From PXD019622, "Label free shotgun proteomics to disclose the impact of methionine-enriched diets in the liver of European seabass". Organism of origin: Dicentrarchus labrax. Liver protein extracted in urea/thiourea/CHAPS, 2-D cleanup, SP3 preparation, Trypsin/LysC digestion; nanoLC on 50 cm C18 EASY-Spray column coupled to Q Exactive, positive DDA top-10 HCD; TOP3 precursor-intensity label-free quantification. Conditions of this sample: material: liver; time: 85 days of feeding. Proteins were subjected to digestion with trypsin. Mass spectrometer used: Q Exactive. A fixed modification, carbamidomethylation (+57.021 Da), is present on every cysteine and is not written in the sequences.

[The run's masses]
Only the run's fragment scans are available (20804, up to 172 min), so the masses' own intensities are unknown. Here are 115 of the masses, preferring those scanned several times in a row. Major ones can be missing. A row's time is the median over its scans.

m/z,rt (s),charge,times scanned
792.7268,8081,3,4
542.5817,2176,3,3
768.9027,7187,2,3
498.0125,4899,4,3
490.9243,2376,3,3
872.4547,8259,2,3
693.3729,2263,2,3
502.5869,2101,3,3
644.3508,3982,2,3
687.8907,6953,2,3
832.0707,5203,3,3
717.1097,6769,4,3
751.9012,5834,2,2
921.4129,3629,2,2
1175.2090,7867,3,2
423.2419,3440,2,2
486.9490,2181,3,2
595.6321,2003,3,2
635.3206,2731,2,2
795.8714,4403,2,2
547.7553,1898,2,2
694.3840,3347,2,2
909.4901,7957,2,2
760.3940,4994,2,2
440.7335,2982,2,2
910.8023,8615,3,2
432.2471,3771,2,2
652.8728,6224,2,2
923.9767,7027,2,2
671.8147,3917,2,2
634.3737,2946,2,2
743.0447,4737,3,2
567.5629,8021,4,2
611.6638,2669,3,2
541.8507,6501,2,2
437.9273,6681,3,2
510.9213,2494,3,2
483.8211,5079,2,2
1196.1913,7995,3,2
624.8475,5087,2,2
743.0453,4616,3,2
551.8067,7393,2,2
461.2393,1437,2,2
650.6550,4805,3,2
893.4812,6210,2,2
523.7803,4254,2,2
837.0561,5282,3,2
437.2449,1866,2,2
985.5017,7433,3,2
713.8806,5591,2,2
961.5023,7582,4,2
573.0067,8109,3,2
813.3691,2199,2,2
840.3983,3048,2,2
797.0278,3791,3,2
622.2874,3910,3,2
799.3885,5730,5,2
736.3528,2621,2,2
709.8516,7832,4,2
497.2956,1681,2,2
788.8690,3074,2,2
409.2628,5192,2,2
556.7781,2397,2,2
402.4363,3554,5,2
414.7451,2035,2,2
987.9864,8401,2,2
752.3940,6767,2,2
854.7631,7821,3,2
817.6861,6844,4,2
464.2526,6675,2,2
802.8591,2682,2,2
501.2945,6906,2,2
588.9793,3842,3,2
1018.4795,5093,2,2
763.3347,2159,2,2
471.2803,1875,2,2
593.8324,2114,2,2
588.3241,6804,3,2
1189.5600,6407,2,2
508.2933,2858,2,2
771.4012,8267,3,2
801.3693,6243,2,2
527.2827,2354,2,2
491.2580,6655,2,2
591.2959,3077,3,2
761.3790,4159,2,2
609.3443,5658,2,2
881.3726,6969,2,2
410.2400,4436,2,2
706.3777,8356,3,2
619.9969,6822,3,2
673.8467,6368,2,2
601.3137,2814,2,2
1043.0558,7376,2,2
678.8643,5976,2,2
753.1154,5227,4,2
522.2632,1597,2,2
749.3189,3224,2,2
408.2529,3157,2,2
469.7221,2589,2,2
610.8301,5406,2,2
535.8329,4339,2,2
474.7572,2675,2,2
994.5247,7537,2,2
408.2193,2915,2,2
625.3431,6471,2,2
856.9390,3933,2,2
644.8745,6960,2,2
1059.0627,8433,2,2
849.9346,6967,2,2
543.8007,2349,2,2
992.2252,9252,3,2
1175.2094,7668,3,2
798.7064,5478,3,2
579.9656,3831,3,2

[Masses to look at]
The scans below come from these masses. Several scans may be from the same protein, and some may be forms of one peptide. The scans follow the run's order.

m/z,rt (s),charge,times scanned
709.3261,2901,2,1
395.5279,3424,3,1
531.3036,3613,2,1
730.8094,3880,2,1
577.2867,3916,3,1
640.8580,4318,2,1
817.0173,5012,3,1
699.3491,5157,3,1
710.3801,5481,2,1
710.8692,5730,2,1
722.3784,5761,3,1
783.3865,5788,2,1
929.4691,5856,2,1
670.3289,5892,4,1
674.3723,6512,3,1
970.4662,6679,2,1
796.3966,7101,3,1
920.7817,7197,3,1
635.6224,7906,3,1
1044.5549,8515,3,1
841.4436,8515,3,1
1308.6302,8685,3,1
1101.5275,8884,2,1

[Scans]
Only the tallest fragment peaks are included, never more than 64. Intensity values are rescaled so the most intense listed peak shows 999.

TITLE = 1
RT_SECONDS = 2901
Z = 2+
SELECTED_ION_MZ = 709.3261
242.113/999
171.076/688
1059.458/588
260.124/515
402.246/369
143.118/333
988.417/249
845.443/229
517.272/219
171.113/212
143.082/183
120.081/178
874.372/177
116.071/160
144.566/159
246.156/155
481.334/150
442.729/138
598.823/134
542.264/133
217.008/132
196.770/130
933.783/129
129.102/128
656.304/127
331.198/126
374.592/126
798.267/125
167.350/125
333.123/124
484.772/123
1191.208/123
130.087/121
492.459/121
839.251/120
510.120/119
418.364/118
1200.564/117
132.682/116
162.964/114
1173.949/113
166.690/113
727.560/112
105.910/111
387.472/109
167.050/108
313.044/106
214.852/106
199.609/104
Identified fragments: y4+ at 542.264 | y5+ +N at 656.304 | y7+ +SM at 874.372 | y8+ +N at 988.417 | y9+ +A at 1059.458 | b3+ +STA at 260.124 | y1-H2O+ at 129.102 | y1-NH3+ at 130.087 | b2-H2O+ at 171.076 | b3-H2O+ at 242.113 | internal-NSM at 333.123
Peptide call: STAVANSMNYMTK, firm
From: UDP-glucose ceramide glucosyltransferase-like 1 (uggt1, A0A8C4EPZ9)

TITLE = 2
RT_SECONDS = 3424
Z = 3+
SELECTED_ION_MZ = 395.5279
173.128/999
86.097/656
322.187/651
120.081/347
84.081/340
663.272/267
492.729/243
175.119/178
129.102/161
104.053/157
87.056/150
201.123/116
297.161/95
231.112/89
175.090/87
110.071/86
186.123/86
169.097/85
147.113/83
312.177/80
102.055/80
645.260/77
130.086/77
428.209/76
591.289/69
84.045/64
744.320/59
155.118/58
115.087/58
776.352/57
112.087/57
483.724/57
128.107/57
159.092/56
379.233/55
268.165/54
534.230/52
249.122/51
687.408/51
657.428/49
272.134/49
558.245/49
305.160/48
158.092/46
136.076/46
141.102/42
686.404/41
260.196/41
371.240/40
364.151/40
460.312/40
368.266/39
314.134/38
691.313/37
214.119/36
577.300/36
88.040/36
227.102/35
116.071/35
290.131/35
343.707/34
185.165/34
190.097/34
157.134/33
Identified fragments: y1+ +R at 175.119 | y2+ +F at 322.187 | y4++ +RD at 297.161 | y6++ +FD at 428.209 | y7++ +E at 492.729 | b2+ +SL at 201.123 | y1-NH3+ at 158.092 | y2-NH3+ at 305.160 | y5-NH3+ at 691.313 | y7-H2O++ at 483.724 | a2+ at 173.128 | internal-DR at 272.134 | internal-FDRD at 534.230 | immonium E-H2O at 84.045 | immonium L/I at 86.097 | immonium D at 88.040 | immonium E at 102.055 | immonium R-NH3 at 112.087 | immonium F at 120.081
Peptide call: SLEFDRDFR, firm
From: Unconventional myosin-Id (A0A8C4ICI5)

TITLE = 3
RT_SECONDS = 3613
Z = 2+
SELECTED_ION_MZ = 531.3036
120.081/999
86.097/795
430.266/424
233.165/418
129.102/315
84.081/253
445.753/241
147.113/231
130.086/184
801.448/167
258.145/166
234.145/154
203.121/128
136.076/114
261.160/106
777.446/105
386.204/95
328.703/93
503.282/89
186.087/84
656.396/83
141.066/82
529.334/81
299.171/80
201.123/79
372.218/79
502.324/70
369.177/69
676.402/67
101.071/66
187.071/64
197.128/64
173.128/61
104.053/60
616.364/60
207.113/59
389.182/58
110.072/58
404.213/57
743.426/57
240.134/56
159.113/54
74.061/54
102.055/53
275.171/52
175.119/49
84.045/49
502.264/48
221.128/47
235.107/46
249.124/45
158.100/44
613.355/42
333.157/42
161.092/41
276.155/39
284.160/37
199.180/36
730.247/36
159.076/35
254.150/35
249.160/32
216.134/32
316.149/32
Identified fragments: y1+ +K at 147.113 | y2+ +Q at 275.171 | y3+ +E at 404.213 | y4+ +V at 503.282 | y5+ +I at 616.364 | y7+ +GQ at 801.448 | b2+ +LF at 261.160 | y1-H2O+ at 129.102 | y1-NH3+ at 130.086 | y2-NH3+ at 258.145 | y3-H2O+ at 386.204 | a2+ at 233.165 | internal-GQ at 186.087 | internal-GQI at 299.171 | internal-FGQ at 333.157 | immonium E-H2O at 84.045 | immonium K-NH3 at 84.081 | immonium L/I at 86.097 | immonium Q at 101.071 | immonium E at 102.055 | immonium F at 120.081
Peptide call: LFGQIVEQK, firm
From: D-amino-acid oxidase (LOC127376283, A0A8P4K1V8)

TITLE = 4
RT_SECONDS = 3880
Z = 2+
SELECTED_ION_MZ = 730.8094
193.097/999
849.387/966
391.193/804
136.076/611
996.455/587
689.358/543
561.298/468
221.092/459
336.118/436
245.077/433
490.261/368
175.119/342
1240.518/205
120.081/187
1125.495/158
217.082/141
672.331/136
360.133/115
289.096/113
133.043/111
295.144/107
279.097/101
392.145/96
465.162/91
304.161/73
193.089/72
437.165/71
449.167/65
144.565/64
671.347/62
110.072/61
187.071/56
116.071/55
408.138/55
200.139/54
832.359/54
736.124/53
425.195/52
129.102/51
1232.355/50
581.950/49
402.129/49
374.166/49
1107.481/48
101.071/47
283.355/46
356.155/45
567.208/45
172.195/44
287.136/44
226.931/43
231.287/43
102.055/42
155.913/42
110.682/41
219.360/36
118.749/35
Identified fragments: y1+ +R at 175.119 | y2+ +E at 304.161 | y3+ +S at 391.193 | y4+ +V at 490.261 | y5+ +A at 561.298 | y6+ +Q at 689.358 | y7+ +C at 849.387 | y7++ at 425.195 | y8+ +F at 996.455 | y9+ +E at 1125.495 | y10+ +D at 1240.518 | b2+ +GY at 221.092 | b3+ +D at 336.118 | b4+ +E at 465.162 | y2-NH3+ at 287.136 | y3-NH3+ at 374.166 | y6-H2O+ at 671.347 | y6-NH3+ at 672.331 | y7-NH3+ at 832.359 | y9-H2O+ at 1107.481 | a2+ at 193.097 | a4+ at 437.165 | internal-SE at 217.082 | internal-DE at 245.077 | internal-YD at 279.097 | internal-CQ at 289.096 | internal-CQA at 360.133 | internal-DEF at 392.145 | internal-YDE at 408.138 | immonium Q at 101.071 | immonium E at 102.055 | immonium F at 120.081 | immonium C(cam) at 133.043 | immonium Y at 136.076
Peptide call: GYDEFCQAVSER, firm
From: Thioredoxin domain-containing protein 17 (txndc17, A0A8P4KJ80)

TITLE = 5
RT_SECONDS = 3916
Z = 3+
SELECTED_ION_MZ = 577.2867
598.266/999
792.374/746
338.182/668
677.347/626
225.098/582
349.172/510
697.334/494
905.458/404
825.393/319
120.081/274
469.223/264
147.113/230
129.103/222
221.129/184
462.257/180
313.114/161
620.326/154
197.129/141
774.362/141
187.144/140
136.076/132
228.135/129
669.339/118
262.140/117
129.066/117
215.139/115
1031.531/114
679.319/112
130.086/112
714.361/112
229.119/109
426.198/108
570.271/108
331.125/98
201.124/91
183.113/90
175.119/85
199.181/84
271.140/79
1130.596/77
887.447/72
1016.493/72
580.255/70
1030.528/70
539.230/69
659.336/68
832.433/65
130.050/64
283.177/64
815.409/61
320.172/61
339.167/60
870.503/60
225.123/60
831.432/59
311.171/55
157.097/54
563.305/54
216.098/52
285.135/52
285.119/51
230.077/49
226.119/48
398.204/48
Identified fragments: y1+ +K at 147.113 | y2+ +D at 262.140 | y3+ +S at 349.172 | y4+ +I at 462.257 | y5+ +T at 563.305 | y6+ +G at 620.326 | y7+ +G at 677.347 | y8+ +N[+0.9840] at 792.374 | y9+ +L at 905.458 | b2+ +SH at 225.098 | b3+ +L at 338.182 | b4+ +M at 469.223 | b5+ +E at 598.266 | b6+ +V at 697.334 | b7+ +Q at 825.393 | y1-H2O+ at 129.103 | y1-NH3+ at 130.086 | y7-H2O+ at 659.336 | y8-H2O+ at 774.362 | y9-H2O+ at 887.447 | y10-NH3+ at 1016.493 | b3-H2O+ at 320.172 | b5-H2O+ at 580.255 | b6-H2O+ at 679.319 | a5+ at 570.271 | a6+ at 669.339 | internal-IS-H2O at 183.113 | internal-TI-CO at 187.144 | internal-TI-H2O at 197.129 | internal-IS at 201.124 | internal-TI at 215.139 | internal-GGT at 216.098 | internal-VQ at 228.135 | internal-EV at 229.119 | internal-N[+0.9840]GG at 230.077 | internal-N[+0.9840]GGT at 331.125
Peptide call: SHLMEVQLN[+0.9840]GGTISDK, firm
From: Large ribosomal subunit protein uL3 (rpl3, A0A8C4I257)

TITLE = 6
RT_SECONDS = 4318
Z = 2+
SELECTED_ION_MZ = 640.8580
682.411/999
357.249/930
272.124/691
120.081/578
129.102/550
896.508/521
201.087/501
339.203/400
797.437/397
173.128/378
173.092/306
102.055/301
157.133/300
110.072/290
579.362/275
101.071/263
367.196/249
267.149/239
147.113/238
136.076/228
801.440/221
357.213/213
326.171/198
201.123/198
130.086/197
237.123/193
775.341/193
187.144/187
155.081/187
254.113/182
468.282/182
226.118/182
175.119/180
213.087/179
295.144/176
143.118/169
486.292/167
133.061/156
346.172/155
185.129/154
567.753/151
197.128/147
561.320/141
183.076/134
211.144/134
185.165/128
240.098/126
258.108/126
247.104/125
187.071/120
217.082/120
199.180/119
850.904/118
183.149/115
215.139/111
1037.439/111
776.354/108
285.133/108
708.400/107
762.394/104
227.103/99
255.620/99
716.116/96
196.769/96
Identified fragments: y1+ +K at 147.113 | y3+ +PI at 357.249 | y4+ +E at 486.292 | y6+ +PV at 682.411 | y7+ +D at 797.437 | y8+ +V at 896.508 | b2+ +EA at 201.087 | b3+ +A at 272.124 | y1-H2O+ at 129.102 | y1-NH3+ at 130.086 | y4-H2O+ at 468.282 | b2-H2O+ at 183.076 | b3-H2O+ at 254.113 | b4-H2O+ at 367.196 | a1+ at 102.055 | a2+ at 173.092 | internal-PVE at 326.171
Peptide call: EAAIVDPVEPIK, firm
From: Hydroxyacylglutathione hydrolase, mitochondrial (LOC127356171, A0A8C4EV95)

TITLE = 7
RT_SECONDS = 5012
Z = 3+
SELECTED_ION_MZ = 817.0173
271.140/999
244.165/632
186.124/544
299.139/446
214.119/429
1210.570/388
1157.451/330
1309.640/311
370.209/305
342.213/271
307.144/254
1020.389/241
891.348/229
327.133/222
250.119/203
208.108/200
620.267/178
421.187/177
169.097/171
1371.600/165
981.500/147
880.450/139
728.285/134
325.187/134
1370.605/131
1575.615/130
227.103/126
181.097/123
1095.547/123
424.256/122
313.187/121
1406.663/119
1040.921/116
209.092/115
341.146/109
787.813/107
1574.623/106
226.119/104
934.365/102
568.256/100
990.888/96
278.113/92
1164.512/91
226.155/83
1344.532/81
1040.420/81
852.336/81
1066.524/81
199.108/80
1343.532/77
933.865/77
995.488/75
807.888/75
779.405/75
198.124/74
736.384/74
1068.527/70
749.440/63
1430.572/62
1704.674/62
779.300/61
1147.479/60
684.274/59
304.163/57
Identified fragments: y2+ +CK at 307.144 | y3+ +N at 421.187 | y4+ +F at 568.256 | y5+ +C at 728.285 | y6+ +Y at 891.348 | y7+ +E at 1020.389 | y8+ +H at 1157.451 | y9+ +W at 1343.532 | y10+ +S at 1430.572 | y12+ +GS at 1574.623 | y12++ at 787.813 | y13++ +E at 852.336 | y14++ +Y at 933.865 | y15++ +N at 990.888 | y16++ +V at 1040.420 | b3+ +GVN at 271.140 | b4+ +V at 370.209 | y12-NH3++ at 779.300 | a4+ at 342.213 | internal-VNV at 313.187 | y14++ iso1 at 934.365 | y16++ iso1 at 1040.921 | y9+ iso1 at 1344.532 | y12+ iso1 at 1575.615
Peptide call: GVNVVNYEGSSWHEYCFNCK, firm
From: Four and a half LIM domains protein 1 (LOC127364302, A0A8P4JZM0)
Likely co-fragmented peptide: QPPENAMQYLTDPK (2+, m/z 816.39): b2+ at 226.119 | y2+ at 244.165 | y6+ at 736.384 | y8+ at 995.488 | y9+ at 1066.524 | y12+ at 1406.663

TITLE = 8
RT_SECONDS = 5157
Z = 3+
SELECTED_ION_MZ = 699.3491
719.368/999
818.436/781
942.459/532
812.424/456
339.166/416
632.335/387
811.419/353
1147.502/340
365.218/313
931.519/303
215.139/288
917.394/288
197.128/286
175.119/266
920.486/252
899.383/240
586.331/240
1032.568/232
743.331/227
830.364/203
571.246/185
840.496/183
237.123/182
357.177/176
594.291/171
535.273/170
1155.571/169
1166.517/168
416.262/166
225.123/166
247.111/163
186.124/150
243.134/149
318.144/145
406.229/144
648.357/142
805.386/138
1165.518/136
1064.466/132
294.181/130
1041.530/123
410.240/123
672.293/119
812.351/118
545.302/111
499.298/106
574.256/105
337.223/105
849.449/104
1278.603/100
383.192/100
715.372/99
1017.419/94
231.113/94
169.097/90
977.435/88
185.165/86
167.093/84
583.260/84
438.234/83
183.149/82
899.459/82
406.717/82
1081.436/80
Identified fragments: y1+ +R at 175.119 | y3+ +LQ at 416.262 | y4+ +E at 545.302 | y5+ +S at 632.335 | y6+ +S at 719.368 | y7+ +V at 818.436 | y8+ +L at 931.519 | y9+ +T at 1032.568 | b5+ at 571.246 | b6+ +T at 672.293 | b7+ +A at 743.331 | b8+ +S at 830.364 | b9+ +S at 917.394 | b10+ +F at 1064.466 | b11+ +T at 1165.518 | b11++ at 583.260 | b12+ +L at 1278.603 | b8-H2O+ at 812.351 | b9-H2O+ at 899.383 | b11-H2O+ at 1147.502 | b11-H2O++ at 574.256 | internal-TL-H2O at 197.128 | internal-TL at 215.139 | internal-EL-H2O at 225.123 | internal-EL at 243.134 | b11+ iso1 at 1166.517
Peptide call: RDSPDTASSFTLVSSELQR, firm
From: Unconventional myosin-Id (A0A8C4ICI5)

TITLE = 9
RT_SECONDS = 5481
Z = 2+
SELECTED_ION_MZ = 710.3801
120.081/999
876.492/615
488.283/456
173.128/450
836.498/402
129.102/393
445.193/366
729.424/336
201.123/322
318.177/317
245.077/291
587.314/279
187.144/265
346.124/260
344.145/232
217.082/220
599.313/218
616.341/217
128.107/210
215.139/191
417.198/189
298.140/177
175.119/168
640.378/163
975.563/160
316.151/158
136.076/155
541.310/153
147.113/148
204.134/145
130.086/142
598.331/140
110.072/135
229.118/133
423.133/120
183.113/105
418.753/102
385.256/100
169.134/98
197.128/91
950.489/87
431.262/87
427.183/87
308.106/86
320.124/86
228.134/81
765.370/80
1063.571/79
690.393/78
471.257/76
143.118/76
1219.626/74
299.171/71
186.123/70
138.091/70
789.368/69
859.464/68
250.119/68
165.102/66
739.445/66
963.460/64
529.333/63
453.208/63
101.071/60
Identified fragments: y1+ +K at 147.113 | y2+ +G at 204.134 | y3+ +N at 318.177 | y4+ +L at 431.262 | y5+ +G at 488.283 | y6+ +Q at 616.341 | y7+ +L at 729.424 | y8+ +F at 876.492 | y9+ +V at 975.563 | y11+ +DE at 1219.626 | b2+ +VT at 201.123 | b3+ +D at 316.151 | b4+ +E at 445.193 | y1-H2O+ at 129.102 | y1-NH3+ at 130.086 | y2-H2O+ at 186.123 | y5-NH3+ at 471.257 | y6-NH3+ at 599.313 | y8-NH3+ at 859.464 | b2-H2O+ at 183.113 | b3-H2O+ at 298.140 | b4-H2O+ at 427.183 | a2+ at 173.128 | a4+ at 417.198 | internal-TD at 217.082 | internal-LN at 228.134 | internal-EV at 229.118 | internal-DE at 245.077 | internal-LQG at 299.171 | internal-DEV at 344.145 | internal-TDE at 346.124 | immonium Q at 101.071 | immonium F at 120.081
Peptide call: VTDEVFLQGLNGK, firm
From: Unconventional myosin-Id (A0A8C4ICI5)

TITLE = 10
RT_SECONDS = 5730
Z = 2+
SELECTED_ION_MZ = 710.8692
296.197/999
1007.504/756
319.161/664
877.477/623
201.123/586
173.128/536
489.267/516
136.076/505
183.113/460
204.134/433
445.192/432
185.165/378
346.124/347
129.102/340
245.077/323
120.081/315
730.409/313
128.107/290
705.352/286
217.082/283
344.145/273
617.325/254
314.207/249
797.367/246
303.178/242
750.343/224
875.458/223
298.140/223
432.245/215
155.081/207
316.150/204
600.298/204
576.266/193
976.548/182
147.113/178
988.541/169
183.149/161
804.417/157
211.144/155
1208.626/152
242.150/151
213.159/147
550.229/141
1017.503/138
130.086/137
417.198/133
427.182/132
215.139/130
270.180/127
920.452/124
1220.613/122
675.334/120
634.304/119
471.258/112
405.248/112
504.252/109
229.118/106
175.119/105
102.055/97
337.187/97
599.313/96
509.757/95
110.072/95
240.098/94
Compared with scan 9, this peptide measures about 0.98 Da heavier. The peaks in common include scan 9's b2+, b3+, b4+, y1+ and y2+. Shifted by that mass: that scan's y3+ to 319.161, y4+ to 432.245, y5+ to 489.267, y6+ to 617.325, y7+ to 730.409.
Identified fragments: y1+ +K at 147.113 | y2+ +G at 204.134 | y3+ +N[+0.9840] at 319.161 | y4+ +L at 432.245 | y5+ +G at 489.267 | y6+ +Q at 617.325 | y7+ +L at 730.409 | y8+ +F at 877.477 | y9+ +V at 976.548 | y11+ +DE at 1220.613 | b2+ +VT at 201.123 | b3+ +D at 316.150 | b4+ +E at 445.192 | b7+ +VFL at 804.417 | y1-H2O+ at 129.102 | y1-NH3+ at 130.086 | y6-NH3+ at 600.298 | b2-H2O+ at 183.113 | b3-H2O+ at 298.140 | b4-H2O+ at 427.182 | a2+ at 173.128 | a4+ at 417.198 | internal-TD at 217.082 | internal-EV at 229.118 | internal-LQ at 242.150 | internal-DE at 245.077 | internal-DEV at 344.145 | internal-TDE at 346.124 | immonium E at 102.055 | immonium F at 120.081
Peptide call: VTDEVFLQGLN[+0.9840]GK, firm
From: Unconventional myosin-Id (A0A8C4ICI5)

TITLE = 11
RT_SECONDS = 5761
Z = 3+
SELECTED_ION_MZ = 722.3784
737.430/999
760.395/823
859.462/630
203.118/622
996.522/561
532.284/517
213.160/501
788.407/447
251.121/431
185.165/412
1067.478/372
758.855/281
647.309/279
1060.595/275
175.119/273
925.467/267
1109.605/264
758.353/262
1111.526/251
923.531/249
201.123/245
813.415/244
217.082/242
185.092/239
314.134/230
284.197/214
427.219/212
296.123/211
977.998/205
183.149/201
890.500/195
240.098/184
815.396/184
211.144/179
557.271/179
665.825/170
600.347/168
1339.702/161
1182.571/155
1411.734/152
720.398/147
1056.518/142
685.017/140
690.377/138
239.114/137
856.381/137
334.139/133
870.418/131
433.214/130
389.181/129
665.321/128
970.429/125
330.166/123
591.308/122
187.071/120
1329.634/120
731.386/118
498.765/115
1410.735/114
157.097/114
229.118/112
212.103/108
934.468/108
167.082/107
Identified fragments: y1+ +R at 175.119 | y4+ +SGN at 433.214 | y5+ +V at 532.284 | y6+ +D at 647.309 | y7+ +L at 760.395 | y8+ +V at 859.462 | y9+ +H at 996.522 | y9++ at 498.765 | y10+ +L at 1109.605 | y12+ +TE at 1339.702 | y13+ +A at 1410.735 | y15++ +SQ at 813.415 | y18++ +SEL at 977.998 | b2+ +IP at 211.144 | b4+ +SE at 427.219 | b10+ at 1056.518 | y17-H2O++ at 925.467 | a2+ at 183.149 | internal-PSE-H2O at 296.123 | internal-PSE at 314.134 | internal-SEL at 330.166 | y13+ iso1 at 1411.734
Peptide call: IPSELSQATELHVLDVSGNR, firm
From: Leucine rich repeat containing 1 (A0A8C4IBK8)

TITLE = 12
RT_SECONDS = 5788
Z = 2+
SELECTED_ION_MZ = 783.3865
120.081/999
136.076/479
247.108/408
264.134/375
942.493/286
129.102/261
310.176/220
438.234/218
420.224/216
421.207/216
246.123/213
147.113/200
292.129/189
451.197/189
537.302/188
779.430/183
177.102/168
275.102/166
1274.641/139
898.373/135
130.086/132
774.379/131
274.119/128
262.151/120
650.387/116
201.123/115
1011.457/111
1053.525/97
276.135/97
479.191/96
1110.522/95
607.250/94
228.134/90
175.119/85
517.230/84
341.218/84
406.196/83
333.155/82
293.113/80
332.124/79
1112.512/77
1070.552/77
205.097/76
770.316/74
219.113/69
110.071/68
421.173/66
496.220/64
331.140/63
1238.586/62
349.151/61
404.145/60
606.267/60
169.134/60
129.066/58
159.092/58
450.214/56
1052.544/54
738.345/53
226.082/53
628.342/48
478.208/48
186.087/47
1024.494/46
Identified fragments: y1+ +K at 147.113 | y2+ +Y at 310.176 | y3+ +Q at 438.234 | y4+ +V at 537.302 | y5+ +L at 650.387 | y6+ +E at 779.430 | y7+ +Y at 942.493 | y8+ +Q at 1070.552 | y10+ +GF at 1274.641 | b2+ +QY at 292.129 | b3+ +G at 349.151 | b4+ +F at 496.220 | y1-H2O+ at 129.102 | y1-NH3+ at 130.086 | y3-H2O+ at 420.224 | y3-NH3+ at 421.207 | y8-H2O+ at 1052.544 | y8-NH3+ at 1053.525 | b2-H2O+ at 274.119 | b2-NH3+ at 275.102 | b3-H2O+ at 331.140 | b3-NH3+ at 332.124 | b4-H2O+ at 478.208 | b4-NH3+ at 479.191 | b5-H2O+ at 606.267 | b5-NH3+ at 607.250 | b6-NH3+ at 770.316 | b7-H2O+ at 898.373 | b8-H2O+ at 1011.457 | b9-H2O+ at 1110.522 | b10-H2O+ at 1238.586 | a2+ at 264.134 | parent-H2O++ at 774.379 | internal-GF-CO at 177.102 | internal-GF at 205.097 | internal-VQ at 228.134 | internal-FQ at 276.135 | internal-YE at 293.113 | internal-GFQ at 333.155 | internal-LVQ at 341.218 | internal-YEL at 406.196 | internal-QYE at 421.173 | immonium F at 120.081 | immonium Y at 136.076
Peptide call: QYGFQYELVQYK, firm
From: UDP-glucose ceramide glucosyltransferase-like 1 (uggt1, A0A8C4EPZ9)

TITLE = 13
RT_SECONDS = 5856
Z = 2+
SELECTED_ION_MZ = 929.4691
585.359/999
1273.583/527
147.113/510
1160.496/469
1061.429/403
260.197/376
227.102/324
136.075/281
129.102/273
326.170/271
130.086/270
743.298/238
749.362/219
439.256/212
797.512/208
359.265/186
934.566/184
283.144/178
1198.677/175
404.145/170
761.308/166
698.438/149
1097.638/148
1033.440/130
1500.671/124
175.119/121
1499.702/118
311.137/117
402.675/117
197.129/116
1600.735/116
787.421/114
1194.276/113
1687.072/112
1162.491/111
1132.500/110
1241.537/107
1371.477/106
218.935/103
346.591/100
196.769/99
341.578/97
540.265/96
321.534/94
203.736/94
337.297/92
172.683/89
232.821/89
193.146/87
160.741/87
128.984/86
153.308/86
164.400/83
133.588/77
Identified fragments: y1+ +K at 147.113 | y2+ +I at 260.197 | y3+ +V at 359.265 | y5+ +PE at 585.359 | y6+ +I at 698.438 | y7+ +V at 797.512 | y8+ +H at 934.566 | y9+ +Y at 1097.638 | y10+ +T at 1198.677 | b3+ +[-17.0265]-QYE at 404.145 | b6+ +QQT at 761.308 | b8+ +YH at 1061.429 | b9+ +V at 1160.496 | b10+ +I at 1273.583 | y1-H2O+ at 129.102 | y1-NH3+ at 130.086 | b6-H2O+ at 743.298 | a8+ at 1033.440 | a9+ at 1132.500 | internal-PE at 227.102 | internal-PEV at 326.170 | internal-VIPE at 439.256 | immonium Y at 136.075
Peptide call: [-17.0265]-QYEQQTYHVIPEVIK, firm
From: Eukaryotic translation initiation factor 3 subunit L (EIF3L, A0A8C4ETX0)

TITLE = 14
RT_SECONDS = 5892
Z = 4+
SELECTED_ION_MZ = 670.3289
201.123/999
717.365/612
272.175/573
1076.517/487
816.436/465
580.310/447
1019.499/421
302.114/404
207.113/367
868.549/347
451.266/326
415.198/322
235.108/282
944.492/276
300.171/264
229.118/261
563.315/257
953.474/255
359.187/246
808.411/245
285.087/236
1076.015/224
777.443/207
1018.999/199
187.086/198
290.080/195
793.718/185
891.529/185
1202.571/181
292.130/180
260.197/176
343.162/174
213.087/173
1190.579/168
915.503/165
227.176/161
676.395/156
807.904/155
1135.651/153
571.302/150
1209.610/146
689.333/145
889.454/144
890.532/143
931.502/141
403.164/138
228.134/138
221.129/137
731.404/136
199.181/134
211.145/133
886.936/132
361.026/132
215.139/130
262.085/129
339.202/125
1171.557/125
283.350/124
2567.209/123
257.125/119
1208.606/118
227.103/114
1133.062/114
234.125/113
Identified fragments: y3+ +YLR at 451.266 | y4+ +E at 580.310 | y5+ +H at 717.365 | y5++ at 359.187 | y6+ +V at 816.436 | y7+ +Q at 944.492 | y9+ +TY at 1208.606 | y15++ at 953.474 | y16++ +M at 1018.999 | y17++ +N at 1076.015 | y19+++ +DL at 793.718 | b2+ +IW at 300.171 | b3+ +D at 415.198 | a2+ at 272.175 | internal-DLN at 343.162 | y16++ iso1 at 1019.499 | y17++ iso1 at 1076.517 | y9+ iso1 at 1209.610
Peptide call: IWDLNMESRPVETYQVHEYLR, firm
From: a variant or close relative of Serine/threonine-protein phosphatase 2A 55 kDa regulatory subunit B (ppp2r2d, A0A8C4D8D2)

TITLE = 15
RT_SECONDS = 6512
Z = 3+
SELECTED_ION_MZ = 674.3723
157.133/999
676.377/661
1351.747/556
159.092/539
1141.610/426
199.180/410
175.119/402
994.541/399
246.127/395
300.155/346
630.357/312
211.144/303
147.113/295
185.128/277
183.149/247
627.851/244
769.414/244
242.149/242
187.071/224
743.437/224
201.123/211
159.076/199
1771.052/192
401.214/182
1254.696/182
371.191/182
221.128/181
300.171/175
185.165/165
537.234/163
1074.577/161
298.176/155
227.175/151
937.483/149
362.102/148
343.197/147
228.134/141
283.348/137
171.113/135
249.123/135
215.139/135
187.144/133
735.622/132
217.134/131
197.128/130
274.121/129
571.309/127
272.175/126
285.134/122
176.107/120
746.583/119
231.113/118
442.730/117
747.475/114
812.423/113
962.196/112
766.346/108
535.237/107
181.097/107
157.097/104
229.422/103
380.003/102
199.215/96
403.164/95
Identified fragments: y1+ +R at 175.119 | y3+ +PE at 401.214 | y5+ +TK at 630.357 | y6+ +L at 743.437 | y9+ +GGH at 994.541 | y10++ +F at 571.309 | y11+ +L at 1254.696 | y11++ at 627.851 | y12+ +P at 1351.747 | y12++ at 676.377 | y13++ +W at 769.414 | b2+ +AL at 185.128 | b3+ +G at 242.149 | b4+ +E at 371.191 | b11+ at 1141.610 | a2+ at 157.133 | a4+ at 343.197 | internal-GE-CO at 159.076 | internal-LG at 171.113 | internal-PL-CO at 183.149 | internal-GE at 187.071 | internal-LT-CO at 187.144 | internal-LT-H2O at 197.128 | internal-PL at 211.144 | internal-LT at 215.139 | internal-LW-CO at 272.175 | internal-LGE at 300.155 | internal-LW at 300.171 | immonium W at 159.092
Peptide call: ALGELWPLFGGHLTKPER, firm
From: ATP-binding cassette sub-family D member 3 (abcd3a, A0A8C4HLA8)

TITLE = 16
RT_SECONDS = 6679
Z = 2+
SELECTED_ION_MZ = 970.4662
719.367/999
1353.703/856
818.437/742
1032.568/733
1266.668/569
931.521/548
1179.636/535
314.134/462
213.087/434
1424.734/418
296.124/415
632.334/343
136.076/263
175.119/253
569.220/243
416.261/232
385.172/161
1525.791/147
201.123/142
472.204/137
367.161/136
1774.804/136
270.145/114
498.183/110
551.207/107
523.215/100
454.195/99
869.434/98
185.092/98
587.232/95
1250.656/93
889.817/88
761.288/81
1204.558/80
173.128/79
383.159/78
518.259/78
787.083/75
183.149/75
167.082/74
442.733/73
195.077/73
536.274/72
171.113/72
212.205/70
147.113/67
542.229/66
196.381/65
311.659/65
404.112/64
Compared with scan 8, this peptide measures about 156.11 Da lighter. The peaks in common include scan 8's y1+, y3+, y5+, y6+, y7+, y8+ and y9+. Shifted by that mass: that scan's b7+ to 587.232 (b6+ here), b9+ to 761.288 (b8+ here).
Identified fragments: y1+ +R at 175.119 | y3+ +LQ at 416.261 | y5+ +SE at 632.334 | y6+ +S at 719.367 | y7+ +V at 818.437 | y8+ +L at 931.521 | y9+ +T at 1032.568 | y10+ +F at 1179.636 | y11+ +S at 1266.668 | y12+ +S at 1353.703 | y13+ +A at 1424.734 | y14+ +T at 1525.791 | y16++ +PD at 869.434 | b6+ at 587.232 | b8+ +SS at 761.288 | b5-H2O+ at 498.183 | b6-H2O+ at 569.220 | internal-SP-H2O at 167.082 | internal-SP at 185.092 | internal-PD at 213.087 | internal-PDT-H2O at 296.124 | internal-PDT at 314.134 | internal-PDTA at 385.172 | internal-PDTAS at 472.204
Peptide call: DSPDTASSFTLVSSELQR, firm
From: Unconventional myosin-Id (A0A8C4ICI5)

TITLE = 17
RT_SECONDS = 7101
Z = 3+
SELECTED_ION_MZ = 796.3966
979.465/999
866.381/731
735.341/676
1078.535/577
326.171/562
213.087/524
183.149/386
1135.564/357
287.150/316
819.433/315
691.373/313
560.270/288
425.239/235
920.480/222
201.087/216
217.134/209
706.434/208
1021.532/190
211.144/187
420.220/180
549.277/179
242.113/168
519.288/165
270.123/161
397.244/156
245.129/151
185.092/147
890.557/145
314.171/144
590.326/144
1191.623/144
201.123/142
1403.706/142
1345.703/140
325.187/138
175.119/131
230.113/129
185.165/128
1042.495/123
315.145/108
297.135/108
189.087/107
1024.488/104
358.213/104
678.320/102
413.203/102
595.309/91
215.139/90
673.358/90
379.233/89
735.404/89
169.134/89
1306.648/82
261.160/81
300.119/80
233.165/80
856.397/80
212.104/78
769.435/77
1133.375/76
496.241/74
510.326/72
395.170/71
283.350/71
Identified fragments: y1+ +R at 175.119 | y4+ +SSA at 420.220 | y5+ +V at 519.288 | y6+ +A at 590.326 | y7+ +T at 691.373 | y8+ +Q at 819.433 | y9+ +T at 920.480 | y10+ +T at 1021.532 | y11+ +N at 1135.564 | y13+ +PI at 1345.703 | y13++ at 673.358 | b2+ +QW at 315.145 | b9+ at 1042.495 | b2-H2O+ at 297.135 | b3-NH3+ at 395.170 | b7-H2O+ at 856.397 | b9-H2O+ at 1024.488 | a2+ at 287.150 | internal-SDP at 300.119 | internal-PIN at 325.187 | internal-PFI at 358.213 | internal-PAPI at 379.233 | internal-ISDP at 413.203 | internal-PFISD at 560.270
Peptide call: QWPFISDPAPINTTQTAVSSAR, good
From: Syntaxin binding protein 2 (stxbp2, A0A8C4H1K8)

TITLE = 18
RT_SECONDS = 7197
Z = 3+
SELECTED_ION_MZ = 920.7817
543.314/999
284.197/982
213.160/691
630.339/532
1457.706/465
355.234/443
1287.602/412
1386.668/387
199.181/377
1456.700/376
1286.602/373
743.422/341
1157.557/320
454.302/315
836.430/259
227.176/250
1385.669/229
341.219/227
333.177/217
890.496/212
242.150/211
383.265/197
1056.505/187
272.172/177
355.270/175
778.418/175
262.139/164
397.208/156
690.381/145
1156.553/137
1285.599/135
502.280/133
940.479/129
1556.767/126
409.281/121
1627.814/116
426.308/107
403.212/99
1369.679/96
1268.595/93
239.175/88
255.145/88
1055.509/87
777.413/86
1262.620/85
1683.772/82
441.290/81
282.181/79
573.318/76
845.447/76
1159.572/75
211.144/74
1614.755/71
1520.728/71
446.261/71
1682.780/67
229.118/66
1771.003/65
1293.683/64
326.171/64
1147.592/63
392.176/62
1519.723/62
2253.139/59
Identified fragments: y2+ +PR at 272.172 | y3+ +M at 403.212 | y4+ +V at 502.280 | y5+ +A at 573.318 | y6+ +G at 630.339 | y7+ +L at 743.422 | y8+ +F at 890.496 | y10+ +EQ at 1147.592 | y11+ +D at 1262.620 | y13+ +QE at 1519.723 | y14+ +Y at 1682.780 | b2+ +LL at 227.176 | b11+ at 1369.679 | y2-NH3+ at 255.145 | a2+ at 199.181 | internal-LGA at 242.150 | internal-LGAV at 341.219 | y13+ iso1 at 1520.728 | y14+ iso1 at 1683.772
Peptide call: LLETLQENHYQEDEQFLGAVMPR, firm
From: Selenide, water dikinase 1 (sephs1, A0A8P4G184)

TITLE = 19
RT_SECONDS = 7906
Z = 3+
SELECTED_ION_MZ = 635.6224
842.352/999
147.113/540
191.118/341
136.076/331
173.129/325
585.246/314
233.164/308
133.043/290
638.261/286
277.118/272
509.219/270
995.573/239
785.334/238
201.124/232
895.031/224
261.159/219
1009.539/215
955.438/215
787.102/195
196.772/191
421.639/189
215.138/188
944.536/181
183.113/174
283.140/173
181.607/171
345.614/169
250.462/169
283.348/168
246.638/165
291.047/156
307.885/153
Identified fragments: y1+ +K at 147.113 | y4+ +CAM at 509.219 | y5+ +E at 638.261 | y6+ +F at 785.334 | y7+ +G at 842.352 | y8+ +L at 955.438 | a2+ at 191.118 | internal-PAN at 283.140 | internal-PANAAC at 585.246 | immonium C(cam) at 133.043
Peptide call: AFPANAACFLGFECAMK, good
From: Mitochondrial carnitine/acylcarnitine carrier protein (A0A8C4ERX5)

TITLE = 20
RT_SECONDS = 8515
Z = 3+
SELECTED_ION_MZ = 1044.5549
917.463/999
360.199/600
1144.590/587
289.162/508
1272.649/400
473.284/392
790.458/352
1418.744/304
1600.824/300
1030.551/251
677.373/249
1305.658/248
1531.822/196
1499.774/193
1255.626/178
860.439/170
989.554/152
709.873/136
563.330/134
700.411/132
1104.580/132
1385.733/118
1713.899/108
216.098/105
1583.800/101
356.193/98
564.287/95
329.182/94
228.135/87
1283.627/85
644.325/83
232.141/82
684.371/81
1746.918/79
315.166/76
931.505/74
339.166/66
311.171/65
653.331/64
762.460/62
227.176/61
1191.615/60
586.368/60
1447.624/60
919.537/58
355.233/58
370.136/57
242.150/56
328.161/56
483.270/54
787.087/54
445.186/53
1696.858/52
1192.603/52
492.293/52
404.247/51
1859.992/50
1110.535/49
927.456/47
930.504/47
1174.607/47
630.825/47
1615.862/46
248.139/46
Identified fragments: y2+ +GR at 232.141 | y3+ +G at 289.162 | y4+ +A at 360.199 | y5+ +I at 473.284 | y6+ +I at 586.368 | y7+ +N at 700.411 | y8+ +C at 860.439 | y9+ +G at 917.463 | y10+ +L at 1030.551 | y11+ +N at 1144.590 | y12+ +Q at 1272.649 | y13+ +L at 1385.733 | y14+ +N at 1499.774 | y15+ +T at 1600.824 | y16+ +I at 1713.899 | b2+ +LI at 227.176 | b3+ +Q at 355.233 | b4+ +H at 492.293 | b5+ +A at 563.330 | b6+ +N at 677.373 | b7+ +I at 790.458 | b9+ +QA at 989.554 | b10+ +D at 1104.580 | b11+ +S at 1191.615 | b12+ +N at 1305.658 | b12++ at 653.331 | b13+ +I at 1418.744 | b13++ at 709.873 | b14+ +I at 1531.822 | b16+ +TN at 1746.918 | b17+ +L at 1859.992 | b17++ at 930.504 | y11-NH3++ at 564.287 | y12-NH3+ at 1255.626 | y15-NH3+ at 1583.800 | b12-H2O++ at 644.325 | a7+ at 762.460 | internal-TN at 216.098 | internal-NI at 228.135 | internal-IQ at 242.150 | internal-ITN-H2O at 311.171 | internal-SNI at 315.166 | internal-ITN at 329.182 | internal-NIQ at 356.193 | internal-NLGC at 445.186
Peptide call: LIQHANIQADSNIITNLQNLGCNIIAGGR, firm
From: Syntaxin binding protein 2 (stxbp2, A0A8C4H1K8)

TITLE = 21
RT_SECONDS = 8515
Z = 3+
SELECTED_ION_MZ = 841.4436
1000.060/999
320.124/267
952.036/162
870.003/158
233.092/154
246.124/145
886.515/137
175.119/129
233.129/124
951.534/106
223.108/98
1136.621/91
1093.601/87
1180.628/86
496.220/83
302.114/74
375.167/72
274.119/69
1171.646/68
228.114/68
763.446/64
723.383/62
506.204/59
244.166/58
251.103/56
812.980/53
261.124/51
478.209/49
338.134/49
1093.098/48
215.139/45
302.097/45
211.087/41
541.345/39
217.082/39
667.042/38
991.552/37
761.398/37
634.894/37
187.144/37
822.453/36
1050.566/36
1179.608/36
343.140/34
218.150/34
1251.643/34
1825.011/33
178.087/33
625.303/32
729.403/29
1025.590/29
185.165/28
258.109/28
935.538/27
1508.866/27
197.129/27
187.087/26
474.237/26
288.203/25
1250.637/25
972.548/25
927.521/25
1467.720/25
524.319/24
Identified fragments: y1+ +R at 175.119 | y2+ +I at 288.203 | y5+ +PGV at 541.345 | y8+ +PTF at 886.515 | y11++ +LLR at 634.894 | y13++ +QE at 763.446 | y14++ +V at 812.980 | y15++ +N at 870.003 | y16++ +Y at 951.534 | y17++ +P at 1000.060 | y18++ +W at 1093.098 | y19++ +S at 1136.621 | b2+ +YS at 251.103 | b3+ +S at 338.134 | y5-NH3+ at 524.319 | y9-NH3+ at 1025.590 | y13-NH3+ at 1508.866 | y17-NH3++ at 991.552 | b2-H2O+ at 233.092 | b3-H2O+ at 320.124 | b4-H2O+ at 506.204 | a2+ at 223.108 | internal-PY-CO at 233.129 | internal-SW-CO at 246.124 | internal-QE at 258.109 | internal-PY at 261.124 | internal-SW at 274.119 | internal-PYN at 375.167 | internal-PYNV at 474.237 | y16++ iso1 at 952.036 | y18++ iso1 at 1093.601
Peptide call: YSSWPYNVQELLRPTFPGVIR, firm
From: UDP-glucose ceramide glucosyltransferase-like 1 (uggt1, A0A8C4EPZ9)

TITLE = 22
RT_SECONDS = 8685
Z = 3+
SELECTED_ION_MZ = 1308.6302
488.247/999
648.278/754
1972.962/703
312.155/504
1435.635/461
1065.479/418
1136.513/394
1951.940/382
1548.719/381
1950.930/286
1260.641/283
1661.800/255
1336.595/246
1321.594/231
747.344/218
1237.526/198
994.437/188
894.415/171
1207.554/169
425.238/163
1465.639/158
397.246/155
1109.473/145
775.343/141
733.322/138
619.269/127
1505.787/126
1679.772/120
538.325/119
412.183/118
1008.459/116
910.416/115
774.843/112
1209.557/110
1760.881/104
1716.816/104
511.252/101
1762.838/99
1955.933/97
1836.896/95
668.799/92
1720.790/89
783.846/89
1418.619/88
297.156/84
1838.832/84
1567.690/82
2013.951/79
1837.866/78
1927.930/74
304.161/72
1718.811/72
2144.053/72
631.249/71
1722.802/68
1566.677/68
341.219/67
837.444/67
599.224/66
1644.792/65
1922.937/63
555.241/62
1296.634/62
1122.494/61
Identified fragments: no ion series assigned
Peptide call: not identified

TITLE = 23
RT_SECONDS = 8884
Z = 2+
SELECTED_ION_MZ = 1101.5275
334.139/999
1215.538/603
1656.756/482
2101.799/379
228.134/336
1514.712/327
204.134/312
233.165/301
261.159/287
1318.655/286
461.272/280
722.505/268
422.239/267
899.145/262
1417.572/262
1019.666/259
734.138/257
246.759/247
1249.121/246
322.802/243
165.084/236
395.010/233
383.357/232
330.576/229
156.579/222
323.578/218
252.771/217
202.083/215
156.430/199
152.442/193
Identified fragments: y4+ at 461.272 | y10+ at 1215.538 | y14+ at 1656.756 | b3+ +ADF at 334.139
Peptide call: ADFVLLDNVSMEEFMSNLK, tentative
From: Unconventional myosin-Id (A0A8C4ICI5), if the peptide is right

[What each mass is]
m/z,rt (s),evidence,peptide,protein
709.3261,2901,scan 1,STAVANSMNYMTK,uggt1
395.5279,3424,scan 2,SLEFDRDFR,Unconventional myosin-Id (A0A8C4ICI5)
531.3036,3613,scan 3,LFGQIVEQK,D-amino-acid oxidase (A0A8P4K1V8)
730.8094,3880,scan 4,GYDEFCQAVSER,txndc17
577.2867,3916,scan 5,SHLMEVQLN[+0.9840]GGTISDK,rpl3
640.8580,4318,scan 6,EAAIVDPVEPIK,"Hydroxyacylglutathione hydrolase, mitochondrial (A0A8C4EV95)"
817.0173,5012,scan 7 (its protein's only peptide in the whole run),GVNVVNYEGSSWHEYCFNCK,Four and a half LIM domains protein 1 (A0A8P4JZM0) (rests on one peptide)
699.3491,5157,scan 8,RDSPDTASSFTLVSSELQR,Unconventional myosin-Id (A0A8C4ICI5)
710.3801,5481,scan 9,VTDEVFLQGLNGK,Unconventional myosin-Id (A0A8C4ICI5)
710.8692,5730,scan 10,VTDEVFLQGLN[+0.9840]GK,Unconventional myosin-Id (A0A8C4ICI5)
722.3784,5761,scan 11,IPSELSQATELHVLDVSGNR,Leucine rich repeat containing 1 (A0A8C4IBK8)
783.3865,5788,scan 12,QYGFQYELVQYK,uggt1
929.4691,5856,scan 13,[-17.0265]-QYEQQTYHVIPEVIK,EIF3L
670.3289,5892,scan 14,IWDLNMESRPVETYQVHEYLR,a variant or close relative of ppp2r2d
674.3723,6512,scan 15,ALGELWPLFGGHLTKPER,abcd3a
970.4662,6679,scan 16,DSPDTASSFTLVSSELQR,Unconventional myosin-Id (A0A8C4ICI5)
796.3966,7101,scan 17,QWPFISDPAPINTTQTAVSSAR,stxbp2
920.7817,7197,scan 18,LLETLQENHYQEDEQFLGAVMPR,sephs1
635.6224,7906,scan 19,AFPANAACFLGFECAMK,Mitochondrial carnitine/acylcarnitine carrier protein (A0A8C4ERX5)
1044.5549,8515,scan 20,LIQHANIQADSNIITNLQNLGCNIIAGGR,stxbp2
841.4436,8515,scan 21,YSSWPYNVQELLRPTFPGVIR,uggt1
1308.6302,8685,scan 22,unassigned,-
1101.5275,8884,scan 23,ADFVLLDNVSMEEFMSNLK (uncertain),"Unconventional myosin-Id (A0A8C4ICI5), if the peptide is right"

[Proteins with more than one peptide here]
- Scans 1, 12 and 21: 3 peptides of UDP-glucose ceramide glucosyltransferase-like 1 (uggt1, A0A8C4EPZ9). These scans cover residues 461-481, 723-735 and 1301-1312 of its 1538 residues.
- Scans 2, 8, 9, 10 and 16: 4 peptides of Unconventional myosin-Id (A0A8C4ICI5). These scans cover residues 466-478, 496-504 and 830-848 of its 979 residues. Scan 23 may belong here too.
- Scans 17 and 20: 2 peptides of Syntaxin binding protein 2 (stxbp2, A0A8C4H1K8). These scans cover residues 425-453 and 495-516 of its 592 residues.